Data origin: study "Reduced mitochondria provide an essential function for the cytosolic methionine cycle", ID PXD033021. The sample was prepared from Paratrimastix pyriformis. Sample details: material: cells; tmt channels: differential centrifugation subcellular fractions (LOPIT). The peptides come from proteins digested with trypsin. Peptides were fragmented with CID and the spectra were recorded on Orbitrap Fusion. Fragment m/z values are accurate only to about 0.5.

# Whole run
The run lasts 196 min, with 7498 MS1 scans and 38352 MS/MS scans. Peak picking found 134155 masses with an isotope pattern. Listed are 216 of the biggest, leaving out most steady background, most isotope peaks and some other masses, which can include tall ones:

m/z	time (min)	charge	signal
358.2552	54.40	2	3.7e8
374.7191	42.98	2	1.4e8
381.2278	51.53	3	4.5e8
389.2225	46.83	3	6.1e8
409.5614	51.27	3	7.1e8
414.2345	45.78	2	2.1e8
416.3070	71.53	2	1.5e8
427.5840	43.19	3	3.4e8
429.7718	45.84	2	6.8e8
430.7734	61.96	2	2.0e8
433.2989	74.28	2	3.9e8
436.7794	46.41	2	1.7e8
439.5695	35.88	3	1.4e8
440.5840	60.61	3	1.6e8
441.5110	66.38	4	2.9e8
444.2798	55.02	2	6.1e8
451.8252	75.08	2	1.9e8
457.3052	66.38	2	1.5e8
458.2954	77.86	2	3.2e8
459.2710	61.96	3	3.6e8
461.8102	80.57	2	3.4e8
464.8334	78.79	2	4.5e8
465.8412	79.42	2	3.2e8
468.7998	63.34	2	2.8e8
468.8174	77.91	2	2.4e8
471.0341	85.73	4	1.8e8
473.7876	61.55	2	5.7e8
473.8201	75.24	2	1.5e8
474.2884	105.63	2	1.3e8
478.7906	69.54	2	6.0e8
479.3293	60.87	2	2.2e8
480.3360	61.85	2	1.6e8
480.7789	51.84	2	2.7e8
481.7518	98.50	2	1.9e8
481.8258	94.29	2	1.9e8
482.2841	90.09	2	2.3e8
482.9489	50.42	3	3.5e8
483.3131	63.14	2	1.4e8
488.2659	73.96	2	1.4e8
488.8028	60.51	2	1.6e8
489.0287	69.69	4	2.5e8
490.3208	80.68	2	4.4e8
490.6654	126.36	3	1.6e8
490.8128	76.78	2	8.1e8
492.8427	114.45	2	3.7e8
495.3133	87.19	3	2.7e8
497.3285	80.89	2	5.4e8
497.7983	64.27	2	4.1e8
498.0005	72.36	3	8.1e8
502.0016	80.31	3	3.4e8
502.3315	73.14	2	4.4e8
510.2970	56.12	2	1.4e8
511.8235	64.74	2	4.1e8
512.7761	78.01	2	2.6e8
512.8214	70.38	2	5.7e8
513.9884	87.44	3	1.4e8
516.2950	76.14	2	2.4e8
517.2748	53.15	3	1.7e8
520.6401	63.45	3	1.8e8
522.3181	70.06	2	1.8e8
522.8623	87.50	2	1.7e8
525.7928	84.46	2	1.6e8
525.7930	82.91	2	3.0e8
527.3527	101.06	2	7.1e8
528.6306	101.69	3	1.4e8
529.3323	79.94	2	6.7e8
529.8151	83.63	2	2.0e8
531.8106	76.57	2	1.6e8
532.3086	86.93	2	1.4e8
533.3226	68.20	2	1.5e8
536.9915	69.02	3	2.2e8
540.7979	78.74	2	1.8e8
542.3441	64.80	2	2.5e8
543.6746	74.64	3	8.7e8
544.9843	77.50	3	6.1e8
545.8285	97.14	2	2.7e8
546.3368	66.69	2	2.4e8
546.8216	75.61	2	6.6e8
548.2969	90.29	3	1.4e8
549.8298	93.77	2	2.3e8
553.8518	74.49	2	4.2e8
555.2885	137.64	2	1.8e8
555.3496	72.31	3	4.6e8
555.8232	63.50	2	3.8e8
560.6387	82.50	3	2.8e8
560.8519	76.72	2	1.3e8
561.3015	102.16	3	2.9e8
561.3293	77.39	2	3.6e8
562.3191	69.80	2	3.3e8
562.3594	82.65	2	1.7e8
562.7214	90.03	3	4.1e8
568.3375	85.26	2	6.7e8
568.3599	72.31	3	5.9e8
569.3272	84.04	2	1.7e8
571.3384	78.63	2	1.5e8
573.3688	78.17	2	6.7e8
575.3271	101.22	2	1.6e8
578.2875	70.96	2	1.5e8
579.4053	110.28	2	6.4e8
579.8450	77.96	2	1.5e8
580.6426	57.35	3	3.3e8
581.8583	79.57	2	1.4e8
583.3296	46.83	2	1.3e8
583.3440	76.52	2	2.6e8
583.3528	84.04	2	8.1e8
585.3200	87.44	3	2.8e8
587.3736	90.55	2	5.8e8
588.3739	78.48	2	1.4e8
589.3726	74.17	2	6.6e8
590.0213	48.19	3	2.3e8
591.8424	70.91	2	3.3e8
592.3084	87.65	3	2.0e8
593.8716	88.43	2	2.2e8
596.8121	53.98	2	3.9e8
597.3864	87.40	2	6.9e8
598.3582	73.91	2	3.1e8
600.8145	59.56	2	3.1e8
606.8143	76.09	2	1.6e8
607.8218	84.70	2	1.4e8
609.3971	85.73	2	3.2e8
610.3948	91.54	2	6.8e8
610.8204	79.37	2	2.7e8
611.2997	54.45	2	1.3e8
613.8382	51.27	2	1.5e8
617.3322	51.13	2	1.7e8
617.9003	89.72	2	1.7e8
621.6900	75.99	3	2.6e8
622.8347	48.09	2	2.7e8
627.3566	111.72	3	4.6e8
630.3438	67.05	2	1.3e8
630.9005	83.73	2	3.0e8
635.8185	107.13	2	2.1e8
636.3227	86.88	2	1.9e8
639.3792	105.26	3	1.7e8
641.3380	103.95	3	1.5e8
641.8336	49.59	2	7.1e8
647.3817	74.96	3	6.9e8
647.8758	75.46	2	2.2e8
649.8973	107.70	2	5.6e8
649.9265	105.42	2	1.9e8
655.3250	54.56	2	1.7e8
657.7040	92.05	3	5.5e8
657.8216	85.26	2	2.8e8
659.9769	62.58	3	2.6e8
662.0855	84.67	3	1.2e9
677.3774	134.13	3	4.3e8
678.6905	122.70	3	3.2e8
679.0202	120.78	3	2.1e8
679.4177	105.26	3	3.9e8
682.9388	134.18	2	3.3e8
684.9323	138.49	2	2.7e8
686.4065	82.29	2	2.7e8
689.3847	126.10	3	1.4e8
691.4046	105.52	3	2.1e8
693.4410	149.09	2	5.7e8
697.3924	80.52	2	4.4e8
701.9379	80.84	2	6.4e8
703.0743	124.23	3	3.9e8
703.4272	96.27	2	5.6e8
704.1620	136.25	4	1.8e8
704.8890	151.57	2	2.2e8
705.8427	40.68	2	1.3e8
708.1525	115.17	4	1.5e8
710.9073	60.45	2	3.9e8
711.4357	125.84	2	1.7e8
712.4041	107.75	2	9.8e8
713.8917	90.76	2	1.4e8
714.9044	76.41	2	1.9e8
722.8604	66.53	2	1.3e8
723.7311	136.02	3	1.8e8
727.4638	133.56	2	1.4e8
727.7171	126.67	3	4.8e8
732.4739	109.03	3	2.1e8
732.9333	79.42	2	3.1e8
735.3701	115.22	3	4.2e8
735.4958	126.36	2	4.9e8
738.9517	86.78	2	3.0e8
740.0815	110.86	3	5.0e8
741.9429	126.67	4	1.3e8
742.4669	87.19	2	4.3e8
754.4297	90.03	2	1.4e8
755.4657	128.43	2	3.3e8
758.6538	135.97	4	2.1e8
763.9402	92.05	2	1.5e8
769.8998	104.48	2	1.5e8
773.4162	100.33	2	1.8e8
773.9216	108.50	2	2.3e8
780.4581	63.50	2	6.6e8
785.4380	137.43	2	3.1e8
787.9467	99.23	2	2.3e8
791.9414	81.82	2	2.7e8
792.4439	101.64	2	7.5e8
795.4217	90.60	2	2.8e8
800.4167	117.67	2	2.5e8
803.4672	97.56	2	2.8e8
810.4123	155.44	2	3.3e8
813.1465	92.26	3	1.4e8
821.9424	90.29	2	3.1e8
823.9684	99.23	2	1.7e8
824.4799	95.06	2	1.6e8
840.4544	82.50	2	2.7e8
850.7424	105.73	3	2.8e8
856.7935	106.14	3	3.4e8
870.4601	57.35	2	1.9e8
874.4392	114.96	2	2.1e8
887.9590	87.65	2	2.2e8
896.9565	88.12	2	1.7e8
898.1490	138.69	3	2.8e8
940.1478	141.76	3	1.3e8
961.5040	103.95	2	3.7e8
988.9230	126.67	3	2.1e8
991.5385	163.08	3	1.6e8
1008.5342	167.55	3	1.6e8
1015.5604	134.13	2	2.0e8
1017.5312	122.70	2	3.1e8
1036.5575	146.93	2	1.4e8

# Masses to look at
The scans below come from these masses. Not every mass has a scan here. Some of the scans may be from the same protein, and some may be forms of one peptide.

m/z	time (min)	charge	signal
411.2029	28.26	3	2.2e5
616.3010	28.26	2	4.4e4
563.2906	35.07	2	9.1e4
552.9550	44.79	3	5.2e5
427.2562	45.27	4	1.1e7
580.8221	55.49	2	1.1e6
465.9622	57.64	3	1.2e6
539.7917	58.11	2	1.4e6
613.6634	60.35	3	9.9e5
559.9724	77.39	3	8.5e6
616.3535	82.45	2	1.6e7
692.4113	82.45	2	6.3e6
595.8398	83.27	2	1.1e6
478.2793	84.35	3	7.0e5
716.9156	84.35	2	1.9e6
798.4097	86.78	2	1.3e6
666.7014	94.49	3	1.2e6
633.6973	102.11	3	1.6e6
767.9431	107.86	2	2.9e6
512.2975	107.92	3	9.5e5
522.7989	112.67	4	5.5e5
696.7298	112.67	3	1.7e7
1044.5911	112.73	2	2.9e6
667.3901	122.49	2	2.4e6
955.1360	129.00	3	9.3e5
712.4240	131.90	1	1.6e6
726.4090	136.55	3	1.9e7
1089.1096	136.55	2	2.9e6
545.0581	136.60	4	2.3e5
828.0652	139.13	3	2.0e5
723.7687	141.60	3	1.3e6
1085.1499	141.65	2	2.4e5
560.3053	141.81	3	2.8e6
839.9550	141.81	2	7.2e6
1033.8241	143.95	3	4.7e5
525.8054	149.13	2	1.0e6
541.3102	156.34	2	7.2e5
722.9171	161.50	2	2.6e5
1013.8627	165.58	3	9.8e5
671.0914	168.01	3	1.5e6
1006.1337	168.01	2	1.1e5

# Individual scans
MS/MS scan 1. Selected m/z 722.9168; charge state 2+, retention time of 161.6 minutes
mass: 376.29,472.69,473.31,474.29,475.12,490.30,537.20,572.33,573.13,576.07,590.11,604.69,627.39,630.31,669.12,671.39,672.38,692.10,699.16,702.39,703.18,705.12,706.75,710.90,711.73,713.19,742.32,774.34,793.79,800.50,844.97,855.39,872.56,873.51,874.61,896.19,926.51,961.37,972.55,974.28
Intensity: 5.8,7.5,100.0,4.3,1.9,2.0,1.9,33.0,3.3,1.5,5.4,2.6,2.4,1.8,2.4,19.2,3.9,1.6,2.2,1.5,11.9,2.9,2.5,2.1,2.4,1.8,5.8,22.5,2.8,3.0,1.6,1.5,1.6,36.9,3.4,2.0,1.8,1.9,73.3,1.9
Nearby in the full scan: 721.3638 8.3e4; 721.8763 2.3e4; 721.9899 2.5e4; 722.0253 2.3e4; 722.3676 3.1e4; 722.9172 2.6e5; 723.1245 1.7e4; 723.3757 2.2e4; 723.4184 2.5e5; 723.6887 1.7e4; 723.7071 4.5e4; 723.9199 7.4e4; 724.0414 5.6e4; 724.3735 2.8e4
Ions assigned: no assignments
Peptide: not identified

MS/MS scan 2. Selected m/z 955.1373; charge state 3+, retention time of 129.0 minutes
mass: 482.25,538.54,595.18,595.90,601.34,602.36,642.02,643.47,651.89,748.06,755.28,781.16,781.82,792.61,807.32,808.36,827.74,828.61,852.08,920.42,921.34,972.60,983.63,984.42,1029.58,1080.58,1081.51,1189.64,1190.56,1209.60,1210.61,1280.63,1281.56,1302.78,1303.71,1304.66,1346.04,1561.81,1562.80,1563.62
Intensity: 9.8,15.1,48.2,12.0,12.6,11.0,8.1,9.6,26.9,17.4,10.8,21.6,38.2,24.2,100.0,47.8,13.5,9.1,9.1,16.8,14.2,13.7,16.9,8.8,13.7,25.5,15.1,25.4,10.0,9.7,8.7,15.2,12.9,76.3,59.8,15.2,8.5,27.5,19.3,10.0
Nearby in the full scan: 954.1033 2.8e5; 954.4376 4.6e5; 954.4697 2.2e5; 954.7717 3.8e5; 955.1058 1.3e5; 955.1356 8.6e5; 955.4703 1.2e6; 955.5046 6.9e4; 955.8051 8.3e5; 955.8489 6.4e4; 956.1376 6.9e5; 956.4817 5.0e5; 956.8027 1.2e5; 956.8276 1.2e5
Ions assigned: 601.34 (b4), 651.89 (b10 2+), 748.06 (b12-H2O 2+), 781.82 (y13 2+), 792.61 (b13 2+), 807.32 (y6), 808.36 (y6 isotope), 920.42 (y7), 972.60 (b16 2+), 1080.58 (y8), 1081.51 (y8 isotope), 1189.64 (b9), 1190.56 (b9 isotope), 1209.60 (y9), 1210.61 (y9 isotope), 1280.63 (y10), 1281.56 (y10 isotope), 1302.78 (b10), 1303.71 (b10 isotope), 1561.81 (y13), 1562.80 (y13 isotope)
Peptide: (+229.16)-NSGISC(+57.02)NNLLPLAAEC(+57.02)LPEENYR
Certainty: probable, 90%
From: Auxin transport protein BIG (PAPYR_8636, A0ABQ8UE97)

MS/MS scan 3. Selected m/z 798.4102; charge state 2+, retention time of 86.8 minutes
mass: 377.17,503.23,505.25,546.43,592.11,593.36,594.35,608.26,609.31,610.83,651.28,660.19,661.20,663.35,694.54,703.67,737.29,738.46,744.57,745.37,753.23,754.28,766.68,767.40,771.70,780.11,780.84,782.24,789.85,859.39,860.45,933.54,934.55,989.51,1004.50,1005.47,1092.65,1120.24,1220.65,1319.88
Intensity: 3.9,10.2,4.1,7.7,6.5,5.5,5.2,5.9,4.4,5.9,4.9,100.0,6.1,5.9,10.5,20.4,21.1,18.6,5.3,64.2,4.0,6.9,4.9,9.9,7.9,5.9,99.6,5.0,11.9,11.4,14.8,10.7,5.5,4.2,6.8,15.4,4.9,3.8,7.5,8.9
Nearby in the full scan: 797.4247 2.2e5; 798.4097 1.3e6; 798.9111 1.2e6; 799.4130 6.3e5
Ions assigned: 377.17 (y4), 505.25 (y5), 592.11 (y6), 608.26 (b4), 663.35 (y7), 737.29 (b5), 745.37 (y8-NH3), 859.39 (y9), 933.54 (b7), 934.55 (b7 isotope), 1004.50 (b8)
Peptide: (+229.16)-SAGYEPVASQVSTA
Certainty: probable, 90%
From: MFS transporter (PAPYR_2456, A0ABQ8UPC6)

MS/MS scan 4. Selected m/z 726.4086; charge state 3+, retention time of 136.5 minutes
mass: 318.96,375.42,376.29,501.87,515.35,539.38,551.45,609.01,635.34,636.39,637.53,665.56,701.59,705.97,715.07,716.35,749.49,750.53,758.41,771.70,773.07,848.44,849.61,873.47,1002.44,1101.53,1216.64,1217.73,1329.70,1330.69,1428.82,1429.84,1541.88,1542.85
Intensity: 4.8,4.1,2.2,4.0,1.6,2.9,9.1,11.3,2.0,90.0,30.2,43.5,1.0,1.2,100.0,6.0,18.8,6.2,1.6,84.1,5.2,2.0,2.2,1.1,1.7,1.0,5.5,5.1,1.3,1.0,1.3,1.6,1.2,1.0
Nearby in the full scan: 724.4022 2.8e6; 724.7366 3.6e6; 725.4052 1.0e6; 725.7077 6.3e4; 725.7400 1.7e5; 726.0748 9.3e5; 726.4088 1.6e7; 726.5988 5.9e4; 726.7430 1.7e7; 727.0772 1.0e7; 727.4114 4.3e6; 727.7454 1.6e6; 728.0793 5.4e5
Ions assigned: 318.96 (y3 2+), 375.42 (y4 2+), 376.29 (y1), 501.87 (b8 2+), 515.35 (b3), 539.38 (y2), 551.45 (b9 2+), 609.01 (b10 2+), 636.39 (y3), 637.53 (y3 isotope), 665.56 (b11 2+), 715.07 (b12 2+), 749.49 (y4), 750.53 (y4 isotope), 758.41 (b6), 771.70 (b13 2+), 848.44 (y5), 873.47 (b7), 1002.44 (b8), 1101.53 (b9), 1216.64 (b10), 1217.73 (b10 isotope), 1329.70 (b11), 1330.69 (b11 isotope), 1428.82 (b12), 1541.88 (b13), 1542.85 (b13 isotope)
Peptide: (+229.16)-TIADGADEVDLVIPYK(+229.16)
Certainty: secure, 99%
From: deoxyribose-phosphate aldolase (PAPYR_5681, A0ABQ8ULX1)

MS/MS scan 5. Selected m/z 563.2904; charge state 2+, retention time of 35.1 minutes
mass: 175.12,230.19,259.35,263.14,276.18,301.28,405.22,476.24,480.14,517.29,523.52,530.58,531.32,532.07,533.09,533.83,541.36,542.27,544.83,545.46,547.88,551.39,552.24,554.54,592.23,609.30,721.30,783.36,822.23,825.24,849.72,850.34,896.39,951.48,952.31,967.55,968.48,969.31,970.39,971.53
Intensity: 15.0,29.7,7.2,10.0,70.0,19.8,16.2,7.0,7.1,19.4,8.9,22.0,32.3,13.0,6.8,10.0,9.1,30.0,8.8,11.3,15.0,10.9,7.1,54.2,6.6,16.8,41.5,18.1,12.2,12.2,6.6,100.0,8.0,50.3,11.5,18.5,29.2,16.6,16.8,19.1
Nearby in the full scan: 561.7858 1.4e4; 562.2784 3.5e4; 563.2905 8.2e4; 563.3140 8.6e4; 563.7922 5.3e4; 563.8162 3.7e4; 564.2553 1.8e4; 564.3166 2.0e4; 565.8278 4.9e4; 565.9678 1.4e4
Ions assigned: 175.12 (y1), 276.18 (y2), 301.28 (b1), 405.22 (y3), 517.29 (y4-NH3), 554.54 (precursor-H2O 2+), 592.23 (b3), 721.30 (b4), 825.24 (y6), 850.34 (b5), 951.48 (b6), 952.31 (b6 isotope)
Peptide: (+229.16)-AYQEETR
Certainty: secure, 99%
From: Uncharacterized protein (PAPYR_10120, A0ABQ8UCE1)

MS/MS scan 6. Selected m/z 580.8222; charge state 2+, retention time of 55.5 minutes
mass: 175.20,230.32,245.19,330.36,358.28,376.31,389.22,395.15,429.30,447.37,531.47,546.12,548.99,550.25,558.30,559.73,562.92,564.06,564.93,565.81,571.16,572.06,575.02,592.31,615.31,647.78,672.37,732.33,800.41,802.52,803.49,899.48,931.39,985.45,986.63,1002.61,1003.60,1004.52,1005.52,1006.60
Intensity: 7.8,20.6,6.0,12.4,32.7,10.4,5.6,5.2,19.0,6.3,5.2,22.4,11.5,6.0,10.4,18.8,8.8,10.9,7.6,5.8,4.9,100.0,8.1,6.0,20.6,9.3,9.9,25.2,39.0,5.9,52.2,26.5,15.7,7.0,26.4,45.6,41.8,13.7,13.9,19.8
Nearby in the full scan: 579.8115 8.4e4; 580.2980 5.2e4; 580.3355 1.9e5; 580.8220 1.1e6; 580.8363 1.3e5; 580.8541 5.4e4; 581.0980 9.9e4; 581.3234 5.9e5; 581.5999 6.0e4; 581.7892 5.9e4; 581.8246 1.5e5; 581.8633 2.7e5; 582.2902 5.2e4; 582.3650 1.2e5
Ions assigned: 175.20 (y1), 330.36 (a1), 358.28 (b1), 429.30 (b2), 572.06 (precursor-H2O 2+), 615.31 (b3), 672.37 (b4), 732.33 (y6), 800.41 (b5), 803.49 (y7), 899.48 (b6), 986.63 (b7)
Peptide: (+229.16)-QAWGQVSR
Certainty: secure, 99%
From: PDI protein A prpA (PAPYR_5356, A0ABQ8UHW5)

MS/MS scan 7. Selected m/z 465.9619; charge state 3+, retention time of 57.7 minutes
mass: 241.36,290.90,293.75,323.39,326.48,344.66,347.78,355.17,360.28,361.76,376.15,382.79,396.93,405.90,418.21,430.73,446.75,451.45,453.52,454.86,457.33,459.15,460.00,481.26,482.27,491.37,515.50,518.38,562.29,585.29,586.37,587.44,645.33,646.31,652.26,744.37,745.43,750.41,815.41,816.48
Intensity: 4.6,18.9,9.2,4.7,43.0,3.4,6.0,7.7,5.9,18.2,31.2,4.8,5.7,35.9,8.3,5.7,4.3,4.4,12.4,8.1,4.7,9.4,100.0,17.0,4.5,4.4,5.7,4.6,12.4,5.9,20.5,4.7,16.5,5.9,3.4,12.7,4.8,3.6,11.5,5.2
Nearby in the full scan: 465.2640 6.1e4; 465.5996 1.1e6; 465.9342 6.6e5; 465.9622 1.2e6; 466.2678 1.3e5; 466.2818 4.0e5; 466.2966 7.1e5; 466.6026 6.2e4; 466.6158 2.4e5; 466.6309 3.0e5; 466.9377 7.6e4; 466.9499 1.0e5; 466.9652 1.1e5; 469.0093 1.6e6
Ions assigned: 293.75 (y3 2+), 326.48 (b4 2+), 355.17 (b5 2+), 376.15 (y1), 405.90 (b6 2+), 460.00 (precursor-H2O 3+), 586.37 (y3), 587.44 (y3 isotope), 652.26 (b4), 744.37 (y5), 745.43 (y5 isotope)
Peptide: (+229.16)-TALHGTPIK(+229.16)
Certainty: uncertain, 45%
From: deoxyribose-phosphate aldolase (PAPYR_5681, A0ABQ8ULX1), if the peptide is right

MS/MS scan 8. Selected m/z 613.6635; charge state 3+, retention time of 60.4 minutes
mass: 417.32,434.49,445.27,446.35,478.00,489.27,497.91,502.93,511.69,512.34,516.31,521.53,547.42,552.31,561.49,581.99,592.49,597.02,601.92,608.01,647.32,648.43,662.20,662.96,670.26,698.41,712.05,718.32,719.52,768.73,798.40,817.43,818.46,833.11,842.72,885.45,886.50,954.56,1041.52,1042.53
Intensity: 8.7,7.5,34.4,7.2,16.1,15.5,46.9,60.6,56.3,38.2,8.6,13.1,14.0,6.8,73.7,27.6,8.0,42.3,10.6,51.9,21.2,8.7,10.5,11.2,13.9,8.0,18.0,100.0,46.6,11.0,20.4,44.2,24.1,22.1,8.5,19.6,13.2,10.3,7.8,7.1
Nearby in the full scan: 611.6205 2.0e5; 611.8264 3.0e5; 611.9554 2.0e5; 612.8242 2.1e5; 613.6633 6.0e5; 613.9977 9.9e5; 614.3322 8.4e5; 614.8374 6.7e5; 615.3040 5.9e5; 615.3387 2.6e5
Ions assigned: 417.32 (y3 or a2), 445.27 (b2), 446.35 (b2 isotope), 478.00 (y8 2+), 511.69 (b7 2+), 516.31 (y4), 521.53 (y9 2+), 552.31 (b8-H2O 2+), 561.49 (b8 2+), 597.02 (b9 2+), 608.01 (precursor-H2O 3+), 647.32 (y5), 648.43 (y5 isotope), 662.20 (b10 2+), 670.26 (b4), 712.05 (b11 2+), 718.32 (y6), 719.52 (y6 isotope), 768.73 (b12 2+), 798.40 (b5), 817.43 (y7), 818.46 (y7 isotope), 833.11 (b13 2+), 885.45 (b6), 886.50 (b6 isotope), 954.56 (y8), 1041.52 (y9)
Peptide: (+229.16)-SQPQQSHVAMVLER
Certainty: secure, 99%
From: Auxin transport protein BIG (PAPYR_8636, A0ABQ8UE97)

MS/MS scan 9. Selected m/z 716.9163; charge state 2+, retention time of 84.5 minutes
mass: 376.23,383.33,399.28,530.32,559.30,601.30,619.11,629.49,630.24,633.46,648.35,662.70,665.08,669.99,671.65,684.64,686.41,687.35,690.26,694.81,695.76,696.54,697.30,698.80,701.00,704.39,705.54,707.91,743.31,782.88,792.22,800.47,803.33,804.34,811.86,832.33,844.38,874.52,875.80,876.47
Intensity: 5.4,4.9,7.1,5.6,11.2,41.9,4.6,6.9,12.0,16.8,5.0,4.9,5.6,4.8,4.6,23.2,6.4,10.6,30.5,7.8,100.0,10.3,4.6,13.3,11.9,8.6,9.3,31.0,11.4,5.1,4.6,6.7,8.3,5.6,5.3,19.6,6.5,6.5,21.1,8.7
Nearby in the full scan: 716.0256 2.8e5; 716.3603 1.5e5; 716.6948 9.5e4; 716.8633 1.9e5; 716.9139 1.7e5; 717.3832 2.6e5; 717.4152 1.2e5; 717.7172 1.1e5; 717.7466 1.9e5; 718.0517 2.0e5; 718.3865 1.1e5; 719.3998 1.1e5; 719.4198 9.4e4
Ions assigned: 376.23 (y1), 559.30 (b3), 630.24 (b4), 633.46 (y3), 690.26 (y4), 707.91 (precursor-H2O 2+), 743.31 (b5), 800.47 (b6), 803.33 (y5), 874.52 (y6)
Peptide: (+229.16)-SIEALGPC(+57.02)K(+229.16)
Certainty: secure, 99%
From: protein disulfide-isomerase (PAPYR_3746, A0ABQ8ULF6)

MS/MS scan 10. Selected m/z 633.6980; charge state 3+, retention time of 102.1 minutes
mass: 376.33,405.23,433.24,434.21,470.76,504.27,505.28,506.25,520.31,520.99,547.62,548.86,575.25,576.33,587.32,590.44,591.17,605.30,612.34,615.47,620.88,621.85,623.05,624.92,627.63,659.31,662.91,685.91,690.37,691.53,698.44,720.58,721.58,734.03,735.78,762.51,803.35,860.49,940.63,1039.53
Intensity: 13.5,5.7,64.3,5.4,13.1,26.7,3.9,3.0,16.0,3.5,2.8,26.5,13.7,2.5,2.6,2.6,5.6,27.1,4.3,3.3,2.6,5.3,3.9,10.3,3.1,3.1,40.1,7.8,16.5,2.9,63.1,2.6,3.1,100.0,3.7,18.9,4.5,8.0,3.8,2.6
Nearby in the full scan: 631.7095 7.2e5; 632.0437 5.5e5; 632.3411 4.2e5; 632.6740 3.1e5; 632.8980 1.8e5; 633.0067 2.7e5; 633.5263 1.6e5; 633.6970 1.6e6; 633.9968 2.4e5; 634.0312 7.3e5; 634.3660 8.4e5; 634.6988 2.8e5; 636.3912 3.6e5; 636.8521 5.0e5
Ions assigned: 376.33 (y1), 405.23 (b5 2+), 433.24 (y2), 434.21 (y2 isotope), 470.76 (b6 2+), 504.27 (y3), 505.28 (y3 isotope), 520.31 (b7 2+), 548.86 (b8 2+), 575.25 (y4), 576.33 (y4 isotope), 605.30 (b9 2+), 662.91 (b10 2+), 690.37 (y5), 691.53 (y5 isotope), 698.44 (b11 2+), 734.03 (b12 2+), 762.51 (b13 2+), 803.35 (y6), 860.49 (y7), 940.63 (b6), 1039.53 (b7)
Peptide: (+229.16)-ESHILMVGLDAAGK(+229.16)
Certainty: secure, 99%
From: Adp-ribosylation factor (PAPYR_11155, A0ABQ8U713)

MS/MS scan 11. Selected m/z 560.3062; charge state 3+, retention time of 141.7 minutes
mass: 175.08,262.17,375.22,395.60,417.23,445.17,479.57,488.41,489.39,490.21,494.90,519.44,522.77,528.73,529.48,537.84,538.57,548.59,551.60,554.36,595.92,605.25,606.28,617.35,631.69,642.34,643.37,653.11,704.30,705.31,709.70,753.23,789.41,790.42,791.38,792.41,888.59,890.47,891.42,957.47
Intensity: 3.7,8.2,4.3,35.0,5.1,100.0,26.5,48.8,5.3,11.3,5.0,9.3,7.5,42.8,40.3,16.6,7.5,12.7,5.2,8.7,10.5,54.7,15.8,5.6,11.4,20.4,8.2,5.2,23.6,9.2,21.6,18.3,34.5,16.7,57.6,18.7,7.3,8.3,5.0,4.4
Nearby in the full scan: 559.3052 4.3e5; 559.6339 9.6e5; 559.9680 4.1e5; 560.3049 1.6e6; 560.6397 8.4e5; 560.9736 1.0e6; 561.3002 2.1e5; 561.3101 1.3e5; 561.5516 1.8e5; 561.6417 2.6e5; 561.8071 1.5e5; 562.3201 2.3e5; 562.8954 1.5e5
Ions assigned: 175.08 (y1), 262.17 (y2), 375.22 (y3), 488.41 (b7 2+), 490.21 (y4), 519.44 (y9 2+), 528.73 (b8-H2O 2+), 537.84 (b8 2+), 554.36 (precursor-H2O 3+), 605.25 (y5), 606.28 (y5 isotope), 642.34 (b4), 643.37 (b4 isotope), 704.30 (y6), 705.31 (y6 isotope), 709.70 (b11 2+), 753.23 (b12 2+), 789.41 (b5), 790.42 (b5 isotope), 791.38 (y7), 792.41 (y7 isotope), 888.59 (b6), 890.47 (y8), 891.42 (y8 isotope), 957.47 (b7-H2O)
Peptide: (+229.16)-MPALFVSVDDLSR
Certainty: secure, 99%
From: Ceramidase (PAPYR_8078, A0ABQ8UBD0)

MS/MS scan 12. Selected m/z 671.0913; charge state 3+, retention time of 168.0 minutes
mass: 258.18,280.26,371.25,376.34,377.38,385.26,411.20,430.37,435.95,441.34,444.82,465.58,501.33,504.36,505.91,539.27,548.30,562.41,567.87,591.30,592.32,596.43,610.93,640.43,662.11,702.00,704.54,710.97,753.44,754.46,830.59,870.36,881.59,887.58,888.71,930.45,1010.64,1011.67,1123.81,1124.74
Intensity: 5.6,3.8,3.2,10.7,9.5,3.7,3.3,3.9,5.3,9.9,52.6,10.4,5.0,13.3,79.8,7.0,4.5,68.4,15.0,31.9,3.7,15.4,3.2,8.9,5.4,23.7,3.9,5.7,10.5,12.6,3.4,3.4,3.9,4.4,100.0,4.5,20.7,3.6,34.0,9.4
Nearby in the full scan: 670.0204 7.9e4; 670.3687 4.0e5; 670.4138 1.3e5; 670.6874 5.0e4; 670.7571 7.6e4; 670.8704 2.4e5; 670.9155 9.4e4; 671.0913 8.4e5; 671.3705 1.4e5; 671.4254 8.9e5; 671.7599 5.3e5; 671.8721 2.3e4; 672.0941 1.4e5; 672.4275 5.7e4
Ions assigned: 376.34 (y1), 441.34 (b6 2+), 444.82 (y6 2+), 501.33 (y7 2+), 504.36 (y2), 505.91 (b7 2+), 562.41 (b8 2+), 591.30 (y3), 592.32 (y3 isotope), 610.93 (b9 2+), 640.43 (b4), 702.00 (b11-H2O 2+), 704.54 (y4), 710.97 (b11 2+), 753.44 (b5), 754.46 (b12 2+), 881.59 (b6), 888.71 (y6), 1010.64 (b7), 1011.67 (b7 isotope), 1123.81 (b8), 1124.74 (b8 isotope)
Peptide: (+229.16)-ILALLQEIPSISQK(+229.16)
Certainty: secure, 99%
From: DNA-directed RNA polymerase III subunit RPC6 (PAPYR_2943, A0ABQ8UQY9)

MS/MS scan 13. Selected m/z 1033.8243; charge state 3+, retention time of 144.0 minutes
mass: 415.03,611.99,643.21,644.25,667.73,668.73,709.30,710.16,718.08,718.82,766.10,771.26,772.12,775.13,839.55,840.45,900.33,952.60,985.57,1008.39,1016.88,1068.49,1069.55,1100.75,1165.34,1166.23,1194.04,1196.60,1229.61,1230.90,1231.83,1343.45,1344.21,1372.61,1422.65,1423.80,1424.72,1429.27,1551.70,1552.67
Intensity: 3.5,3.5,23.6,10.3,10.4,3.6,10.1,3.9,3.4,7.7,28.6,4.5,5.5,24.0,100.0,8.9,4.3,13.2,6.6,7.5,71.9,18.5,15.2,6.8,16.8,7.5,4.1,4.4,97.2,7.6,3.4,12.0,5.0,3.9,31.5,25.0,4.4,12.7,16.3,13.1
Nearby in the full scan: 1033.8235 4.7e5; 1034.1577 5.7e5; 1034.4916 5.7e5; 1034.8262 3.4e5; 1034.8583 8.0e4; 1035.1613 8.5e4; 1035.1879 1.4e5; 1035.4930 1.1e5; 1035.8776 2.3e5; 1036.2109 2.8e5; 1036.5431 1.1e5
Ions assigned: 415.03 (y5), 643.21 (y7), 644.25 (y7 isotope), 667.73 (b8 2+), 766.10 (b10-H2O 2+), 771.26 (y9), 775.13 (b10 2+), 839.55 (b11 2+), 900.33 (y10), 952.60 (b13 2+), 1016.88 (b14 2+), 1068.49 (y12), 1069.55 (y12 isotope), 1100.75 (b16 2+), 1165.34 (b17 2+), 1194.04 (b18 2+), 1196.60 (y13), 1343.45 (b21 2+), 1422.65 (y15), 1423.80 (y15 isotope), 1551.70 (y16), 1552.67 (y16 isotope)
Peptide: (+229.16)-C(+57.02)PYFTHWLTLEPEQPAEGAPMGGGPQ
Certainty: probable, 90%
From: DNA-directed RNA polymerase III subunit RPC6 (PAPYR_2943, A0ABQ8UQY9)

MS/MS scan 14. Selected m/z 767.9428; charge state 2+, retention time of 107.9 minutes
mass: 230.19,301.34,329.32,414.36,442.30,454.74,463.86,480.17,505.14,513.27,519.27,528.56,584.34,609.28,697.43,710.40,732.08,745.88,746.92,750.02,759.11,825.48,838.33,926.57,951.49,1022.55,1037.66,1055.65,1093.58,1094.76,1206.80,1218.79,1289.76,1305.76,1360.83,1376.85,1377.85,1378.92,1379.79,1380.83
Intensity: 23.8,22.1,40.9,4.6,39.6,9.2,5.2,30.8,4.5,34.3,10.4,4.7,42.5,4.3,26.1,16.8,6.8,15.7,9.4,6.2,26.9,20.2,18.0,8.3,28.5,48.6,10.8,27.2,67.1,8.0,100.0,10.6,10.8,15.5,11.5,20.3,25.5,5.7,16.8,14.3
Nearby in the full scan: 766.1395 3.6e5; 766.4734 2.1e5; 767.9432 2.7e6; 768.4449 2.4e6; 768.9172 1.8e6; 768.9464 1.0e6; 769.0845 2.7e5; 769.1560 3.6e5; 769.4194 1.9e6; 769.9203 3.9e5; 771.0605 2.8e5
Ions assigned: 301.34 (a1), 329.32 (b1), 414.36 (a2), 442.30 (b2), 480.17 (y4), 513.27 (b3), 584.34 (b4), 609.28 (y5), 697.43 (b5), 710.40 (y6), 759.11 (precursor-H2O 2+), 825.48 (b6), 838.33 (y7), 926.57 (b7), 951.49 (y8), 1022.55 (y9), 1037.66 (b8-H2O), 1055.65 (b8), 1093.58 (y10), 1094.76 (y10 isotope), 1206.80 (y11), 1218.79 (b9), 1289.76 (b10), 1360.83 (b11)
Peptide: (+229.16)-VLAALQTEYAAR
Certainty: secure, 99%
From: Uncharacterized protein (PAPYR_10120, A0ABQ8UCE1)

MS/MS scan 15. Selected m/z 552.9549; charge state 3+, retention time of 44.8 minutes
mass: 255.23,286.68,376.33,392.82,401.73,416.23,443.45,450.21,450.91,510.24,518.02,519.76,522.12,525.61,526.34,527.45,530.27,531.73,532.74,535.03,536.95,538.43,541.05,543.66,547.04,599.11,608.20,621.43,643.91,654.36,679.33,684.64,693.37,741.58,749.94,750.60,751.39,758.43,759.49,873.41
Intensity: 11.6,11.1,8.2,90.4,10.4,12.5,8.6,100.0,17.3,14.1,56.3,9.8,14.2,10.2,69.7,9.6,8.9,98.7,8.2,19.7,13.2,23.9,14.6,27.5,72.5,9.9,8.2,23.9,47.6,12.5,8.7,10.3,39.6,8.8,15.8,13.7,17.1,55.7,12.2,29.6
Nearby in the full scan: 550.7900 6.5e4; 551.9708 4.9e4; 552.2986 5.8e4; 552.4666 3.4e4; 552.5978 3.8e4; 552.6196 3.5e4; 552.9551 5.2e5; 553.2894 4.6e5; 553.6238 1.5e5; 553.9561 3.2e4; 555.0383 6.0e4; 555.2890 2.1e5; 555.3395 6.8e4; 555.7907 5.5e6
Ions assigned: 255.23 (y2-NH3), 286.68 (b3 2+), 392.82 (b5 2+), 416.23 (b2), 450.21 (b6 2+), 522.12 (b8 2+), 547.04 (precursor-H2O 3+), 608.20 (b10 2+), 621.43 (y12 2+), 643.91 (b11 2+), 693.37 (b12 2+), 758.43 (y8), 759.49 (y8 isotope), 873.41 (y9)
Peptide: (+229.16)-ADRPDDGSATAVPR
Certainty: secure, 99%
From: Pollen coat oleosin-glycine rich protein (PAPYR_2885, A0ABQ8USG3)

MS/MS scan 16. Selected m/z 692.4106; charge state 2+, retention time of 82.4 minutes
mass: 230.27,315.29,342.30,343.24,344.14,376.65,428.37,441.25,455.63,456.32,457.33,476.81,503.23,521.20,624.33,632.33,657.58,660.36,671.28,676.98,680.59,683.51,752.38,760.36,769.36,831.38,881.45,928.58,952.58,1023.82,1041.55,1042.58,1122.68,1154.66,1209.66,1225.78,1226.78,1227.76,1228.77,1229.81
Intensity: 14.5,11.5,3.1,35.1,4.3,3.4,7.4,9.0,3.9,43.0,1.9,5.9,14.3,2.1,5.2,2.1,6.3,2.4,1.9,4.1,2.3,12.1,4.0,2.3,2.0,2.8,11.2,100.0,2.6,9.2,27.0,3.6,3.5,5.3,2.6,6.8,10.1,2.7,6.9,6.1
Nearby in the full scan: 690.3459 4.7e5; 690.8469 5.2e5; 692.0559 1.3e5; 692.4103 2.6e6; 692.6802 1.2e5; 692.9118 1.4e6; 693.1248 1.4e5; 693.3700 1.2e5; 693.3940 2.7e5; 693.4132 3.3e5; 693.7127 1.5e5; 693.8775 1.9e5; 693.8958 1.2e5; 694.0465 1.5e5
Ions assigned: 315.29 (a1), 343.24 (b1), 428.37 (a2), 456.32 (b2), 457.33 (b2 isotope), 503.23 (y5), 521.20 (y10 2+), 624.33 (b4), 632.33 (y6), 683.51 (precursor-H2O 2+), 752.38 (b5), 760.36 (y7), 831.38 (y8), 881.45 (b6), 928.58 (y9), 952.58 (b7), 1023.82 (b8), 1041.55 (y10), 1042.58 (y10 isotope), 1122.68 (b9), 1209.66 (b10)
Peptide: (+229.16)-LLPAQEAAVSR
Certainty: secure, 99%
From: Uncharacterized protein (PAPYR_10120, A0ABQ8UCE1)

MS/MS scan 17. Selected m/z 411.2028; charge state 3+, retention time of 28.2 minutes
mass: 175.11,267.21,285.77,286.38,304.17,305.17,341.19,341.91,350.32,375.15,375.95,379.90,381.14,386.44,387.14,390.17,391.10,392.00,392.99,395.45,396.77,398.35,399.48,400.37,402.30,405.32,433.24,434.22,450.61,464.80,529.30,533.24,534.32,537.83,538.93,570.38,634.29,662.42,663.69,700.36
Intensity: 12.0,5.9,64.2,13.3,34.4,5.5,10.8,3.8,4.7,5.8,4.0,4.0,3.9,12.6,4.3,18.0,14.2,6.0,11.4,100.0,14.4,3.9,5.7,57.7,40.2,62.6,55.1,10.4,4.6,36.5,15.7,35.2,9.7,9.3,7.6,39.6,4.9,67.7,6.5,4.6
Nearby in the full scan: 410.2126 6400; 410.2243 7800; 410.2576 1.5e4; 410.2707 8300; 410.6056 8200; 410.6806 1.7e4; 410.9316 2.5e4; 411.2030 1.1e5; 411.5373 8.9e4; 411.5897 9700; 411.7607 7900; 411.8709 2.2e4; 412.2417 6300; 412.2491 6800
Ions assigned: 175.11 (y1), 285.77 (y4 2+), 304.17 (y2), 341.19 (y5-H2O 2+), 350.32 (y5 2+), 400.37 (b5 2+), 402.30 (b2), 405.32 (precursor-H2O 3+), 433.24 (y3), 434.22 (y3 isotope), 464.80 (b6 2+), 529.30 (b7 2+), 533.24 (b3), 534.32 (b3 isotope), 570.38 (y4), 662.42 (b4)
Peptide: (+229.16)-TAMEHEER
Certainty: secure, 99%
From: Uncharacterized protein (PAPYR_10120, A0ABQ8UCE1)

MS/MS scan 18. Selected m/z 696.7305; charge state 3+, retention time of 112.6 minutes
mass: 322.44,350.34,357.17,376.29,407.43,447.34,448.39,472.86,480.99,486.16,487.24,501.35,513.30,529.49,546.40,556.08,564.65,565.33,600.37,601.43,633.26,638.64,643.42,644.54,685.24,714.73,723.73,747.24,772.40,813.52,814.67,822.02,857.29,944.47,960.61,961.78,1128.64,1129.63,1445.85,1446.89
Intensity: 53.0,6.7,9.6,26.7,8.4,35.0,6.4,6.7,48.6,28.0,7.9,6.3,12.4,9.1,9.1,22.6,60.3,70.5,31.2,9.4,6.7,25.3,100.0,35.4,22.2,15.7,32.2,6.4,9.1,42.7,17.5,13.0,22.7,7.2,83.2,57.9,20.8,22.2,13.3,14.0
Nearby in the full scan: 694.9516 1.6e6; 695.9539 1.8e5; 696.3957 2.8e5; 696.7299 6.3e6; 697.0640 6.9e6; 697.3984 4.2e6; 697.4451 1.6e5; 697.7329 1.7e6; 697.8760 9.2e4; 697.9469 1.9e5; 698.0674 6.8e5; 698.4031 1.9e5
Ions assigned: 322.44 (y4 2+), 350.34 (b5 2+), 376.29 (y1), 407.43 (b6 2+), 447.34 (y2), 448.39 (y2 isotope), 472.86 (y7 2+), 480.99 (b7 2+), 501.35 (b3), 529.49 (b8 2+), 546.40 (y3), 564.65 (y9 2+), 600.37 (b4), 638.64 (y10 2+), 643.42 (y4), 644.54 (y4 isotope), 723.73 (b12 2+), 772.40 (y5 or b13 2+), 813.52 (b6), 814.67 (b6 isotope), 857.29 (b15 2+), 944.47 (y7), 960.61 (b7), 961.78 (b7 isotope), 1128.64 (y9), 1445.85 (b12), 1446.89 (b12 isotope)
Peptide: (+229.16)-VATVVNFPSGDEPVAK(+229.16)
Certainty: secure, 99%
From: deoxyribose-phosphate aldolase (PAPYR_5681, A0ABQ8ULX1)

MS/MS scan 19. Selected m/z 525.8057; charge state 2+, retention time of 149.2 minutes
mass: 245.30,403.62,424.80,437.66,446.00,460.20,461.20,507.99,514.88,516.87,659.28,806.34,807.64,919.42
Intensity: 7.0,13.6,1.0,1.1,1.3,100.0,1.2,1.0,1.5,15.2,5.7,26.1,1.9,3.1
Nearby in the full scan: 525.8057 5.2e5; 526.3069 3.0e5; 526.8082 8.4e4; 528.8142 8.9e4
Ions assigned: 245.30 (y2), 516.87 (precursor-H2O 2+), 659.28 (b4), 806.34 (b5), 919.42 (b6)
Peptide: (+229.16)-DVTNFLL
Certainty: secure, 98%
From: PDI protein A prpA (PAPYR_5356, A0ABQ8UHW5)

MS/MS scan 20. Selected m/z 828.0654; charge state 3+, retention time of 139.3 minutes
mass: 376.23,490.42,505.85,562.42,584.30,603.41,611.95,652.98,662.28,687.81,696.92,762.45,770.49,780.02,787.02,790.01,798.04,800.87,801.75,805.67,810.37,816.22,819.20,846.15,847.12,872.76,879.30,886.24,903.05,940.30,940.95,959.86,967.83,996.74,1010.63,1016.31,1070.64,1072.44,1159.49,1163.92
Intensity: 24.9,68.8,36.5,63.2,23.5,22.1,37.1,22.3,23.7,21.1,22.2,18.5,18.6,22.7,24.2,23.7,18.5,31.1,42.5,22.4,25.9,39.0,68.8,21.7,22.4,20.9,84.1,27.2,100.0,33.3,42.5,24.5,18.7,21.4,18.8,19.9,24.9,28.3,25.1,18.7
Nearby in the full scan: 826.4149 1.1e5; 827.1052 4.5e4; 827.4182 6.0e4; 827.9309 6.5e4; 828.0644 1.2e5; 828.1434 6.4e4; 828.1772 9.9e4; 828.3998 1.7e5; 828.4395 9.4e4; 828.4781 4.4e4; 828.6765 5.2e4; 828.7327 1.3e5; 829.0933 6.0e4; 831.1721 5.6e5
Ions assigned: 505.85 (b7 2+), 562.42 (b8 2+), 584.30 (b3), 611.95 (b9 2+), 662.28 (b10 2+), 696.92 (b11-H2O 2+), 790.01 (b12-H2O 2+), 810.37 (b5), 886.24 (y7), 1010.63 (b7), 1070.64 (y18 2+), 1072.44 (y8), 1159.49 (y9)
Peptide: (+229.16)-IQLPEEAIVTSWDM(+15.99)SSDC(+57.02)R
Certainty: probable, 90%
From: Pollen coat oleosin-glycine rich protein (PAPYR_2885, A0ABQ8USG3)

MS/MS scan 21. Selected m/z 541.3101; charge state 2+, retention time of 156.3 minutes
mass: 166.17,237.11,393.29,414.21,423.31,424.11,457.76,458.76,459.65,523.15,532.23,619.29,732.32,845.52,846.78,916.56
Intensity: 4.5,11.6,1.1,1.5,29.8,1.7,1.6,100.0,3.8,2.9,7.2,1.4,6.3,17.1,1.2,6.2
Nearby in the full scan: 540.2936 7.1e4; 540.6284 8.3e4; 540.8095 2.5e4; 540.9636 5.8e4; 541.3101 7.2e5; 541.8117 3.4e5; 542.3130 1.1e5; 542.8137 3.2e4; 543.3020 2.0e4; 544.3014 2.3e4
Ions assigned: 166.17 (y1), 237.11 (y2), 393.29 (b1), 532.23 (precursor-H2O 2+), 619.29 (b3), 732.32 (b4), 845.52 (b5), 916.56 (b6)
Peptide: (+229.16)-YPELLAF
Certainty: secure, 99%
From: PDI protein A prpA (PAPYR_5356, A0ABQ8UHW5)

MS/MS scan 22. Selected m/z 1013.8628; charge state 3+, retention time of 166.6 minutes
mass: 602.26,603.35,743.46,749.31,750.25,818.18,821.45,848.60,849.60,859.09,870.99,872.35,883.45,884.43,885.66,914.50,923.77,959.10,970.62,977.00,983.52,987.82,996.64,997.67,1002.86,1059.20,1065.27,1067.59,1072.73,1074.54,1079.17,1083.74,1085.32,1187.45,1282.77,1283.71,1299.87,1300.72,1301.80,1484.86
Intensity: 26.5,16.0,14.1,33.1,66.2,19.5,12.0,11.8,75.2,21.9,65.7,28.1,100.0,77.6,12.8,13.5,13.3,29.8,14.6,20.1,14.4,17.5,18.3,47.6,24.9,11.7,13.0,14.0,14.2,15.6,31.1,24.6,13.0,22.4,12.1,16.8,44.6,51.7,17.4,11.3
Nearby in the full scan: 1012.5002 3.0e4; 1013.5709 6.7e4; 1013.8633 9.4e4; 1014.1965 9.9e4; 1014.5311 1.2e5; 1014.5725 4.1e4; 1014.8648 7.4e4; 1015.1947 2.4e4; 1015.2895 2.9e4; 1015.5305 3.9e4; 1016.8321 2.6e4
Ions assigned: no assignments
Peptide: not identified

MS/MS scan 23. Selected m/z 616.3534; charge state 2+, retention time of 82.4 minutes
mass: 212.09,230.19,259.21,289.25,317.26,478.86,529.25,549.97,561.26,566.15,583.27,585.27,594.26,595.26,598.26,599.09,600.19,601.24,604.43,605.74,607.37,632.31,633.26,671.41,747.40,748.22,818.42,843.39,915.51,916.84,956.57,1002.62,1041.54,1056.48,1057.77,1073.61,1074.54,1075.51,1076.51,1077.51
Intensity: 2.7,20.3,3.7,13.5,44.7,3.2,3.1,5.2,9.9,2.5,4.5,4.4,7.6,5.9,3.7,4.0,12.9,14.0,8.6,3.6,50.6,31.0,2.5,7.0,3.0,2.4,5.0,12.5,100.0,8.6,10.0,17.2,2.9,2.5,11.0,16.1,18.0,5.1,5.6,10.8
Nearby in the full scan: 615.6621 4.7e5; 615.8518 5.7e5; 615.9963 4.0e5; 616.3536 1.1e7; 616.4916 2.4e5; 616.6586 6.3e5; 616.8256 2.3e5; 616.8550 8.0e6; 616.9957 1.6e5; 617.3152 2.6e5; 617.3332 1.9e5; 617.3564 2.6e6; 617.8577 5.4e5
Ions assigned: 259.21 (y2-NH3), 289.25 (a1), 317.26 (b1), 561.26 (b3), 583.27 (y5-NH3), 600.19 (y5), 604.43 (a4), 607.37 (precursor-H2O 2+), 632.31 (b4), 633.26 (b4 isotope), 671.41 (y6), 818.42 (y7), 843.39 (b6), 915.51 (y8), 956.57 (b7), 1057.77 (b8)
Peptide: (+229.16)-SPFAPNLTR
Certainty: secure, 99%
From: Ceramidase (PAPYR_8078, A0ABQ8UBD0)

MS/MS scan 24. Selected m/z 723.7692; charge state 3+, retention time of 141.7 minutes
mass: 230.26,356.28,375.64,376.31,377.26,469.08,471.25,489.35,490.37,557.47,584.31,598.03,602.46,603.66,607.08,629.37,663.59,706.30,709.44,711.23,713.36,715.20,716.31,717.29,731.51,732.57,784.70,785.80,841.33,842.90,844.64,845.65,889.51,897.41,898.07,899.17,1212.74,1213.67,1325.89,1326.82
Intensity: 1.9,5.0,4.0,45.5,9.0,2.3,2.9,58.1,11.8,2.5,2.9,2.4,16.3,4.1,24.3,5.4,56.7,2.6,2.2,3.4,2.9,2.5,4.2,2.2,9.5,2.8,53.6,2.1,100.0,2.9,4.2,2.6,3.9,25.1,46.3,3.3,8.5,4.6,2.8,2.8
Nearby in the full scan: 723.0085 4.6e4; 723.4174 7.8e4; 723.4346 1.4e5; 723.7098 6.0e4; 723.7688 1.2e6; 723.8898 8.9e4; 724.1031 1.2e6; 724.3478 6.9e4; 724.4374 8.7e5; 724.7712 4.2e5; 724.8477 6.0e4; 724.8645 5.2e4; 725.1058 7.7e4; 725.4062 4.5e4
Ions assigned: 376.31 (y1), 377.26 (y1 isotope), 489.35 (y2), 490.37 (y2 isotope), 598.03 (b10-H2O 2+), 602.46 (y3), 607.08 (b10 2+), 629.37 (b4), 663.59 (b11 2+), 716.31 (b5), 717.29 (b5 isotope), 731.51 (y4), 732.57 (y4 isotope), 784.70 (b13 2+), 841.33 (b14 2+), 844.64 (y5), 845.65 (y5 isotope), 897.41 (b15 2+), 1212.74 (b10), 1213.67 (b10 isotope)
Peptide: (+229.16)-TQGLSPQDGVILEIIK(+229.16)
Certainty: secure, 99%
From: DNA-directed RNA polymerase III subunit RPC6 (PAPYR_2943, A0ABQ8UQY9)

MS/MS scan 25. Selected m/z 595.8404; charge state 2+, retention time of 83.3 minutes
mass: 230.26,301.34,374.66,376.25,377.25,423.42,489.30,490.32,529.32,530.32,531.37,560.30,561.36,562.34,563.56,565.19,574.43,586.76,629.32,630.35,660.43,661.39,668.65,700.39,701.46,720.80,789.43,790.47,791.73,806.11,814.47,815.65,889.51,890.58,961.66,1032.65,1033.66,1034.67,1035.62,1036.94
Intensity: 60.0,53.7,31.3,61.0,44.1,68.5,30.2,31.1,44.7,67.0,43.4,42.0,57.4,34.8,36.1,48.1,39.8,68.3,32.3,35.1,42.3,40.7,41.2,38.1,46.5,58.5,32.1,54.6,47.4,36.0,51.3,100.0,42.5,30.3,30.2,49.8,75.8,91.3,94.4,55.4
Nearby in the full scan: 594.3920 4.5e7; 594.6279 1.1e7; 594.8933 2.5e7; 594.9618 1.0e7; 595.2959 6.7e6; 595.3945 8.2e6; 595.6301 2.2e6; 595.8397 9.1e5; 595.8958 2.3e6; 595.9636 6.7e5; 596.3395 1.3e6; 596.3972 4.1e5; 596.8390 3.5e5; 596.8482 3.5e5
Ions assigned: no assignments
Peptide: unassigned

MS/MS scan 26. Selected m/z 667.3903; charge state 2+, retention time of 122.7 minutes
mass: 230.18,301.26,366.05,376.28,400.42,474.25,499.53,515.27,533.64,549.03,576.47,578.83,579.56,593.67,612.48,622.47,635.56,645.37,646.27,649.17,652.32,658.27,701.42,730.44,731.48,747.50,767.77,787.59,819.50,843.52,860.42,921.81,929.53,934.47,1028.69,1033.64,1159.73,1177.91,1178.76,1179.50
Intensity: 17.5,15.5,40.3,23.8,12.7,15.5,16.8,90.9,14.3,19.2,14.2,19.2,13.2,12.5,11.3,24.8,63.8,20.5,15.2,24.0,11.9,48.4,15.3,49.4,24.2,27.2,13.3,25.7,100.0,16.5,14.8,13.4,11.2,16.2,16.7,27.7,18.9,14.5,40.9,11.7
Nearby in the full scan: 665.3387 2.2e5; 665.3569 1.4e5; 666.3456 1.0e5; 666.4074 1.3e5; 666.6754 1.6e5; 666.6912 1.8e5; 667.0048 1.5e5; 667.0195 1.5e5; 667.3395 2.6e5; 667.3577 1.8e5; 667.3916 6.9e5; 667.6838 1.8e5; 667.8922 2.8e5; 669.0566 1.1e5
Ions assigned: 301.26 (b1), 400.42 (b2), 474.25 (y4), 515.27 (b3), 658.27 (precursor-H2O 2+), 701.42 (y6-NH3), 747.50 (b5), 819.50 (y7), 860.42 (b6), 929.53 (b7-H2O), 934.47 (y8), 1028.69 (b8-H2O), 1033.64 (y9), 1159.73 (b9)
Peptide: (+229.16)-AVDTMLSVLR
Certainty: secure, 99%
From: Auxin transport protein BIG (PAPYR_8636, A0ABQ8UE97)

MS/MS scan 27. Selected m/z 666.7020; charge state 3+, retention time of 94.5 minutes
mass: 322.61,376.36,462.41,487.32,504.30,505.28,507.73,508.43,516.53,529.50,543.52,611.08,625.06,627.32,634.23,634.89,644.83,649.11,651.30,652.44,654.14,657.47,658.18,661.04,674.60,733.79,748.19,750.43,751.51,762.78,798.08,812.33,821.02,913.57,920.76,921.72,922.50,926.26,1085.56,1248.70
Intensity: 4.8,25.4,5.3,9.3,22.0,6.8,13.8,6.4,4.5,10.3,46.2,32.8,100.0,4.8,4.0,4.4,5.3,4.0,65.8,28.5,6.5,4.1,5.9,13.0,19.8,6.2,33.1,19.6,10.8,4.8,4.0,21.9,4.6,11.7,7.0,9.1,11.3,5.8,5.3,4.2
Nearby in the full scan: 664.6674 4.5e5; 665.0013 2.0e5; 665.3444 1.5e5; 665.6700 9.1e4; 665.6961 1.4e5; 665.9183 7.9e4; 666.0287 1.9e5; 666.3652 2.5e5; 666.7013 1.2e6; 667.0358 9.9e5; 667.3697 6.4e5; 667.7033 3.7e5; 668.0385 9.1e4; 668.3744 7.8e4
Ions assigned: 322.61 (b3 2+), 376.36 (y1), 487.32 (a2 or y2-NH3), 504.30 (y2), 505.28 (y2 isotope), 507.73 (b6 2+), 543.52 (b7 2+), 625.06 (b8 2+), 627.32 (b3-NH3), 651.30 (y3), 652.44 (y3 isotope), 661.04 (precursor-H2O 3+), 674.60 (b9 2+), 748.19 (b10 2+), 750.43 (y4), 751.51 (y4 isotope), 798.08 (y11-H2O 2+), 812.33 (b11 2+), 913.57 (y5), 1085.56 (b7), 1248.70 (b8)
Peptide: (+229.16)-REEPLC(+57.02)AYVFQK(+229.16)
Certainty: secure, 99%
From: Auxin transport protein BIG (PAPYR_8636, A0ABQ8UE97)

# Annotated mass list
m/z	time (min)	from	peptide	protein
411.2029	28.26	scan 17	(+229.16)-TAMEHEER	Uncharacterized protein (A0ABQ8UCE1)
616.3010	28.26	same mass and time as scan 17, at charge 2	(+229.16)-TAMEHEER	Uncharacterized protein (A0ABQ8UCE1)
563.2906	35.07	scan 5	(+229.16)-AYQEETR	Uncharacterized protein (A0ABQ8UCE1)
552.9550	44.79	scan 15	(+229.16)-ADRPDDGSATAVPR	Pollen coat oleosin-glycine rich protein (A0ABQ8USG3)
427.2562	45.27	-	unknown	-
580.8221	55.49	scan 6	(+229.16)-QAWGQVSR	PDI protein A prpA (A0ABQ8UHW5)
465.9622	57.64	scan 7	(+229.16)-TALHGTPIK(+229.16) (only a guess)	deoxyribose-phosphate aldolase (A0ABQ8ULX1), if the peptide is right
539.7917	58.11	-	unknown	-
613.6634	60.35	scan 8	(+229.16)-SQPQQSHVAMVLER	Auxin transport protein BIG (A0ABQ8UE97)
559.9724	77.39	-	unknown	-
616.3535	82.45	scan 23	(+229.16)-SPFAPNLTR	Ceramidase (A0ABQ8UBD0)
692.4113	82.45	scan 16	(+229.16)-LLPAQEAAVSR	Uncharacterized protein (A0ABQ8UCE1)
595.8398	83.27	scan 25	unknown	-
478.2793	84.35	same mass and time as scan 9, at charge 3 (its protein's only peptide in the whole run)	(+229.16)-SIEALGPC(+57.02)K(+229.16)	protein disulfide-isomerase (A0ABQ8ULF6) (rests on one peptide)
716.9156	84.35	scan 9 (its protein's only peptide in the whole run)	(+229.16)-SIEALGPC(+57.02)K(+229.16)	protein disulfide-isomerase (A0ABQ8ULF6) (rests on one peptide)
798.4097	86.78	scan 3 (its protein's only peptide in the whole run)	(+229.16)-SAGYEPVASQVSTA	MFS transporter (A0ABQ8UPC6) (rests on one peptide)
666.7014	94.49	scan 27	(+229.16)-REEPLC(+57.02)AYVFQK(+229.16)	Auxin transport protein BIG (A0ABQ8UE97)
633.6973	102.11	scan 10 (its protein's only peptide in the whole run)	(+229.16)-ESHILMVGLDAAGK(+229.16)	Adp-ribosylation factor (A0ABQ8U713) (rests on one peptide)
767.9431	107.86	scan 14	(+229.16)-VLAALQTEYAAR	Uncharacterized protein (A0ABQ8UCE1)
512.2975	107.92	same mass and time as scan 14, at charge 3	(+229.16)-VLAALQTEYAAR	Uncharacterized protein (A0ABQ8UCE1)
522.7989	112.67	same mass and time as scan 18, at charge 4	(+229.16)-VATVVNFPSGDEPVAK(+229.16)	deoxyribose-phosphate aldolase (A0ABQ8ULX1)
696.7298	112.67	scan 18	(+229.16)-VATVVNFPSGDEPVAK(+229.16)	deoxyribose-phosphate aldolase (A0ABQ8ULX1)
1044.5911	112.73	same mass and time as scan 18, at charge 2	(+229.16)-VATVVNFPSGDEPVAK(+229.16)	deoxyribose-phosphate aldolase (A0ABQ8ULX1)
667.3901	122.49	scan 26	(+229.16)-AVDTMLSVLR	Auxin transport protein BIG (A0ABQ8UE97)
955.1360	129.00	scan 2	(+229.16)-NSGISC(+57.02)NNLLPLAAEC(+57.02)LPEENYR	Auxin transport protein BIG (A0ABQ8UE97)
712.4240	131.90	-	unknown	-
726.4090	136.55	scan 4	(+229.16)-TIADGADEVDLVIPYK(+229.16)	deoxyribose-phosphate aldolase (A0ABQ8ULX1)
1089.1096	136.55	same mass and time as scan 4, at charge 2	(+229.16)-TIADGADEVDLVIPYK(+229.16)	deoxyribose-phosphate aldolase (A0ABQ8ULX1)
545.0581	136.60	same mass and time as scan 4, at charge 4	(+229.16)-TIADGADEVDLVIPYK(+229.16)	deoxyribose-phosphate aldolase (A0ABQ8ULX1)
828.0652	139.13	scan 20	(+229.16)-IQLPEEAIVTSWDM(+15.99)SSDC(+57.02)R	Pollen coat oleosin-glycine rich protein (A0ABQ8USG3)
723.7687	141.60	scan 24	(+229.16)-TQGLSPQDGVILEIIK(+229.16)	DNA-directed RNA polymerase III subunit RPC6 (A0ABQ8UQY9)
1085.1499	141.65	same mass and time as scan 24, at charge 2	(+229.16)-TQGLSPQDGVILEIIK(+229.16)	DNA-directed RNA polymerase III subunit RPC6 (A0ABQ8UQY9)
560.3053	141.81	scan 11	(+229.16)-MPALFVSVDDLSR	Ceramidase (A0ABQ8UBD0)
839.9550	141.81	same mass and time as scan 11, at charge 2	(+229.16)-MPALFVSVDDLSR	Ceramidase (A0ABQ8UBD0)
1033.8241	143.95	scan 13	(+229.16)-C(+57.02)PYFTHWLTLEPEQPAEGAPMGGGPQ	DNA-directed RNA polymerase III subunit RPC6 (A0ABQ8UQY9)
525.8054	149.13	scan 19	(+229.16)-DVTNFLL	PDI protein A prpA (A0ABQ8UHW5)
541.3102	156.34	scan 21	(+229.16)-YPELLAF	PDI protein A prpA (A0ABQ8UHW5)
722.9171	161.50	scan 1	unknown	-
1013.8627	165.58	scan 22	unknown	-
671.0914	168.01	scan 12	(+229.16)-ILALLQEIPSISQK(+229.16)	DNA-directed RNA polymerase III subunit RPC6 (A0ABQ8UQY9)
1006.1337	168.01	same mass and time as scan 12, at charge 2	(+229.16)-ILALLQEIPSISQK(+229.16)	DNA-directed RNA polymerase III subunit RPC6 (A0ABQ8UQY9)

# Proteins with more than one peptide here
- Scans 2, 8, 26 and 27: 4 peptides of Auxin transport protein BIG (PAPYR_8636, A0ABQ8UE97). These scans cover residues 92-101, 165-178, 431-442 and 502-524 of its 820 residues.
- Scans 4 and 18: 2 peptides of deoxyribose-phosphate aldolase (PAPYR_5681, A0ABQ8ULX1). These scans cover residues 293-308 and 316-331 of its 480 residues. Scan 7 may belong here too.
- Scans 5, 14, 16 and 17: 4 peptides of Uncharacterized protein (PAPYR_10120, A0ABQ8UCE1). These scans cover residues 208-215, 245-255, 339-345 and 436-447 of its 633 residues.
- Scans 6, 19 and 21: 3 peptides of PDI protein A prpA (PAPYR_5356, A0ABQ8UHW5). These scans cover residues 147-153, 257-263 and 444-451 of its 474 residues.
- Scans 11 and 23: 2 peptides of Ceramidase (PAPYR_8078, A0ABQ8UBD0). These scans cover residues 36-44 and 277-289 of its 646 residues.
- Scans 12, 13 and 24: 3 peptides of DNA-directed RNA polymerase III subunit RPC6 (PAPYR_2943, A0ABQ8UQY9). These scans cover residues 12-25, 74-89 and 270-295 of its 295 residues.
- Scans 15 and 20: 2 peptides of Pollen coat oleosin-glycine rich protein (PAPYR_2885, A0ABQ8USG3). These scans cover residues 445-458 and 546-564 of its 2351 residues.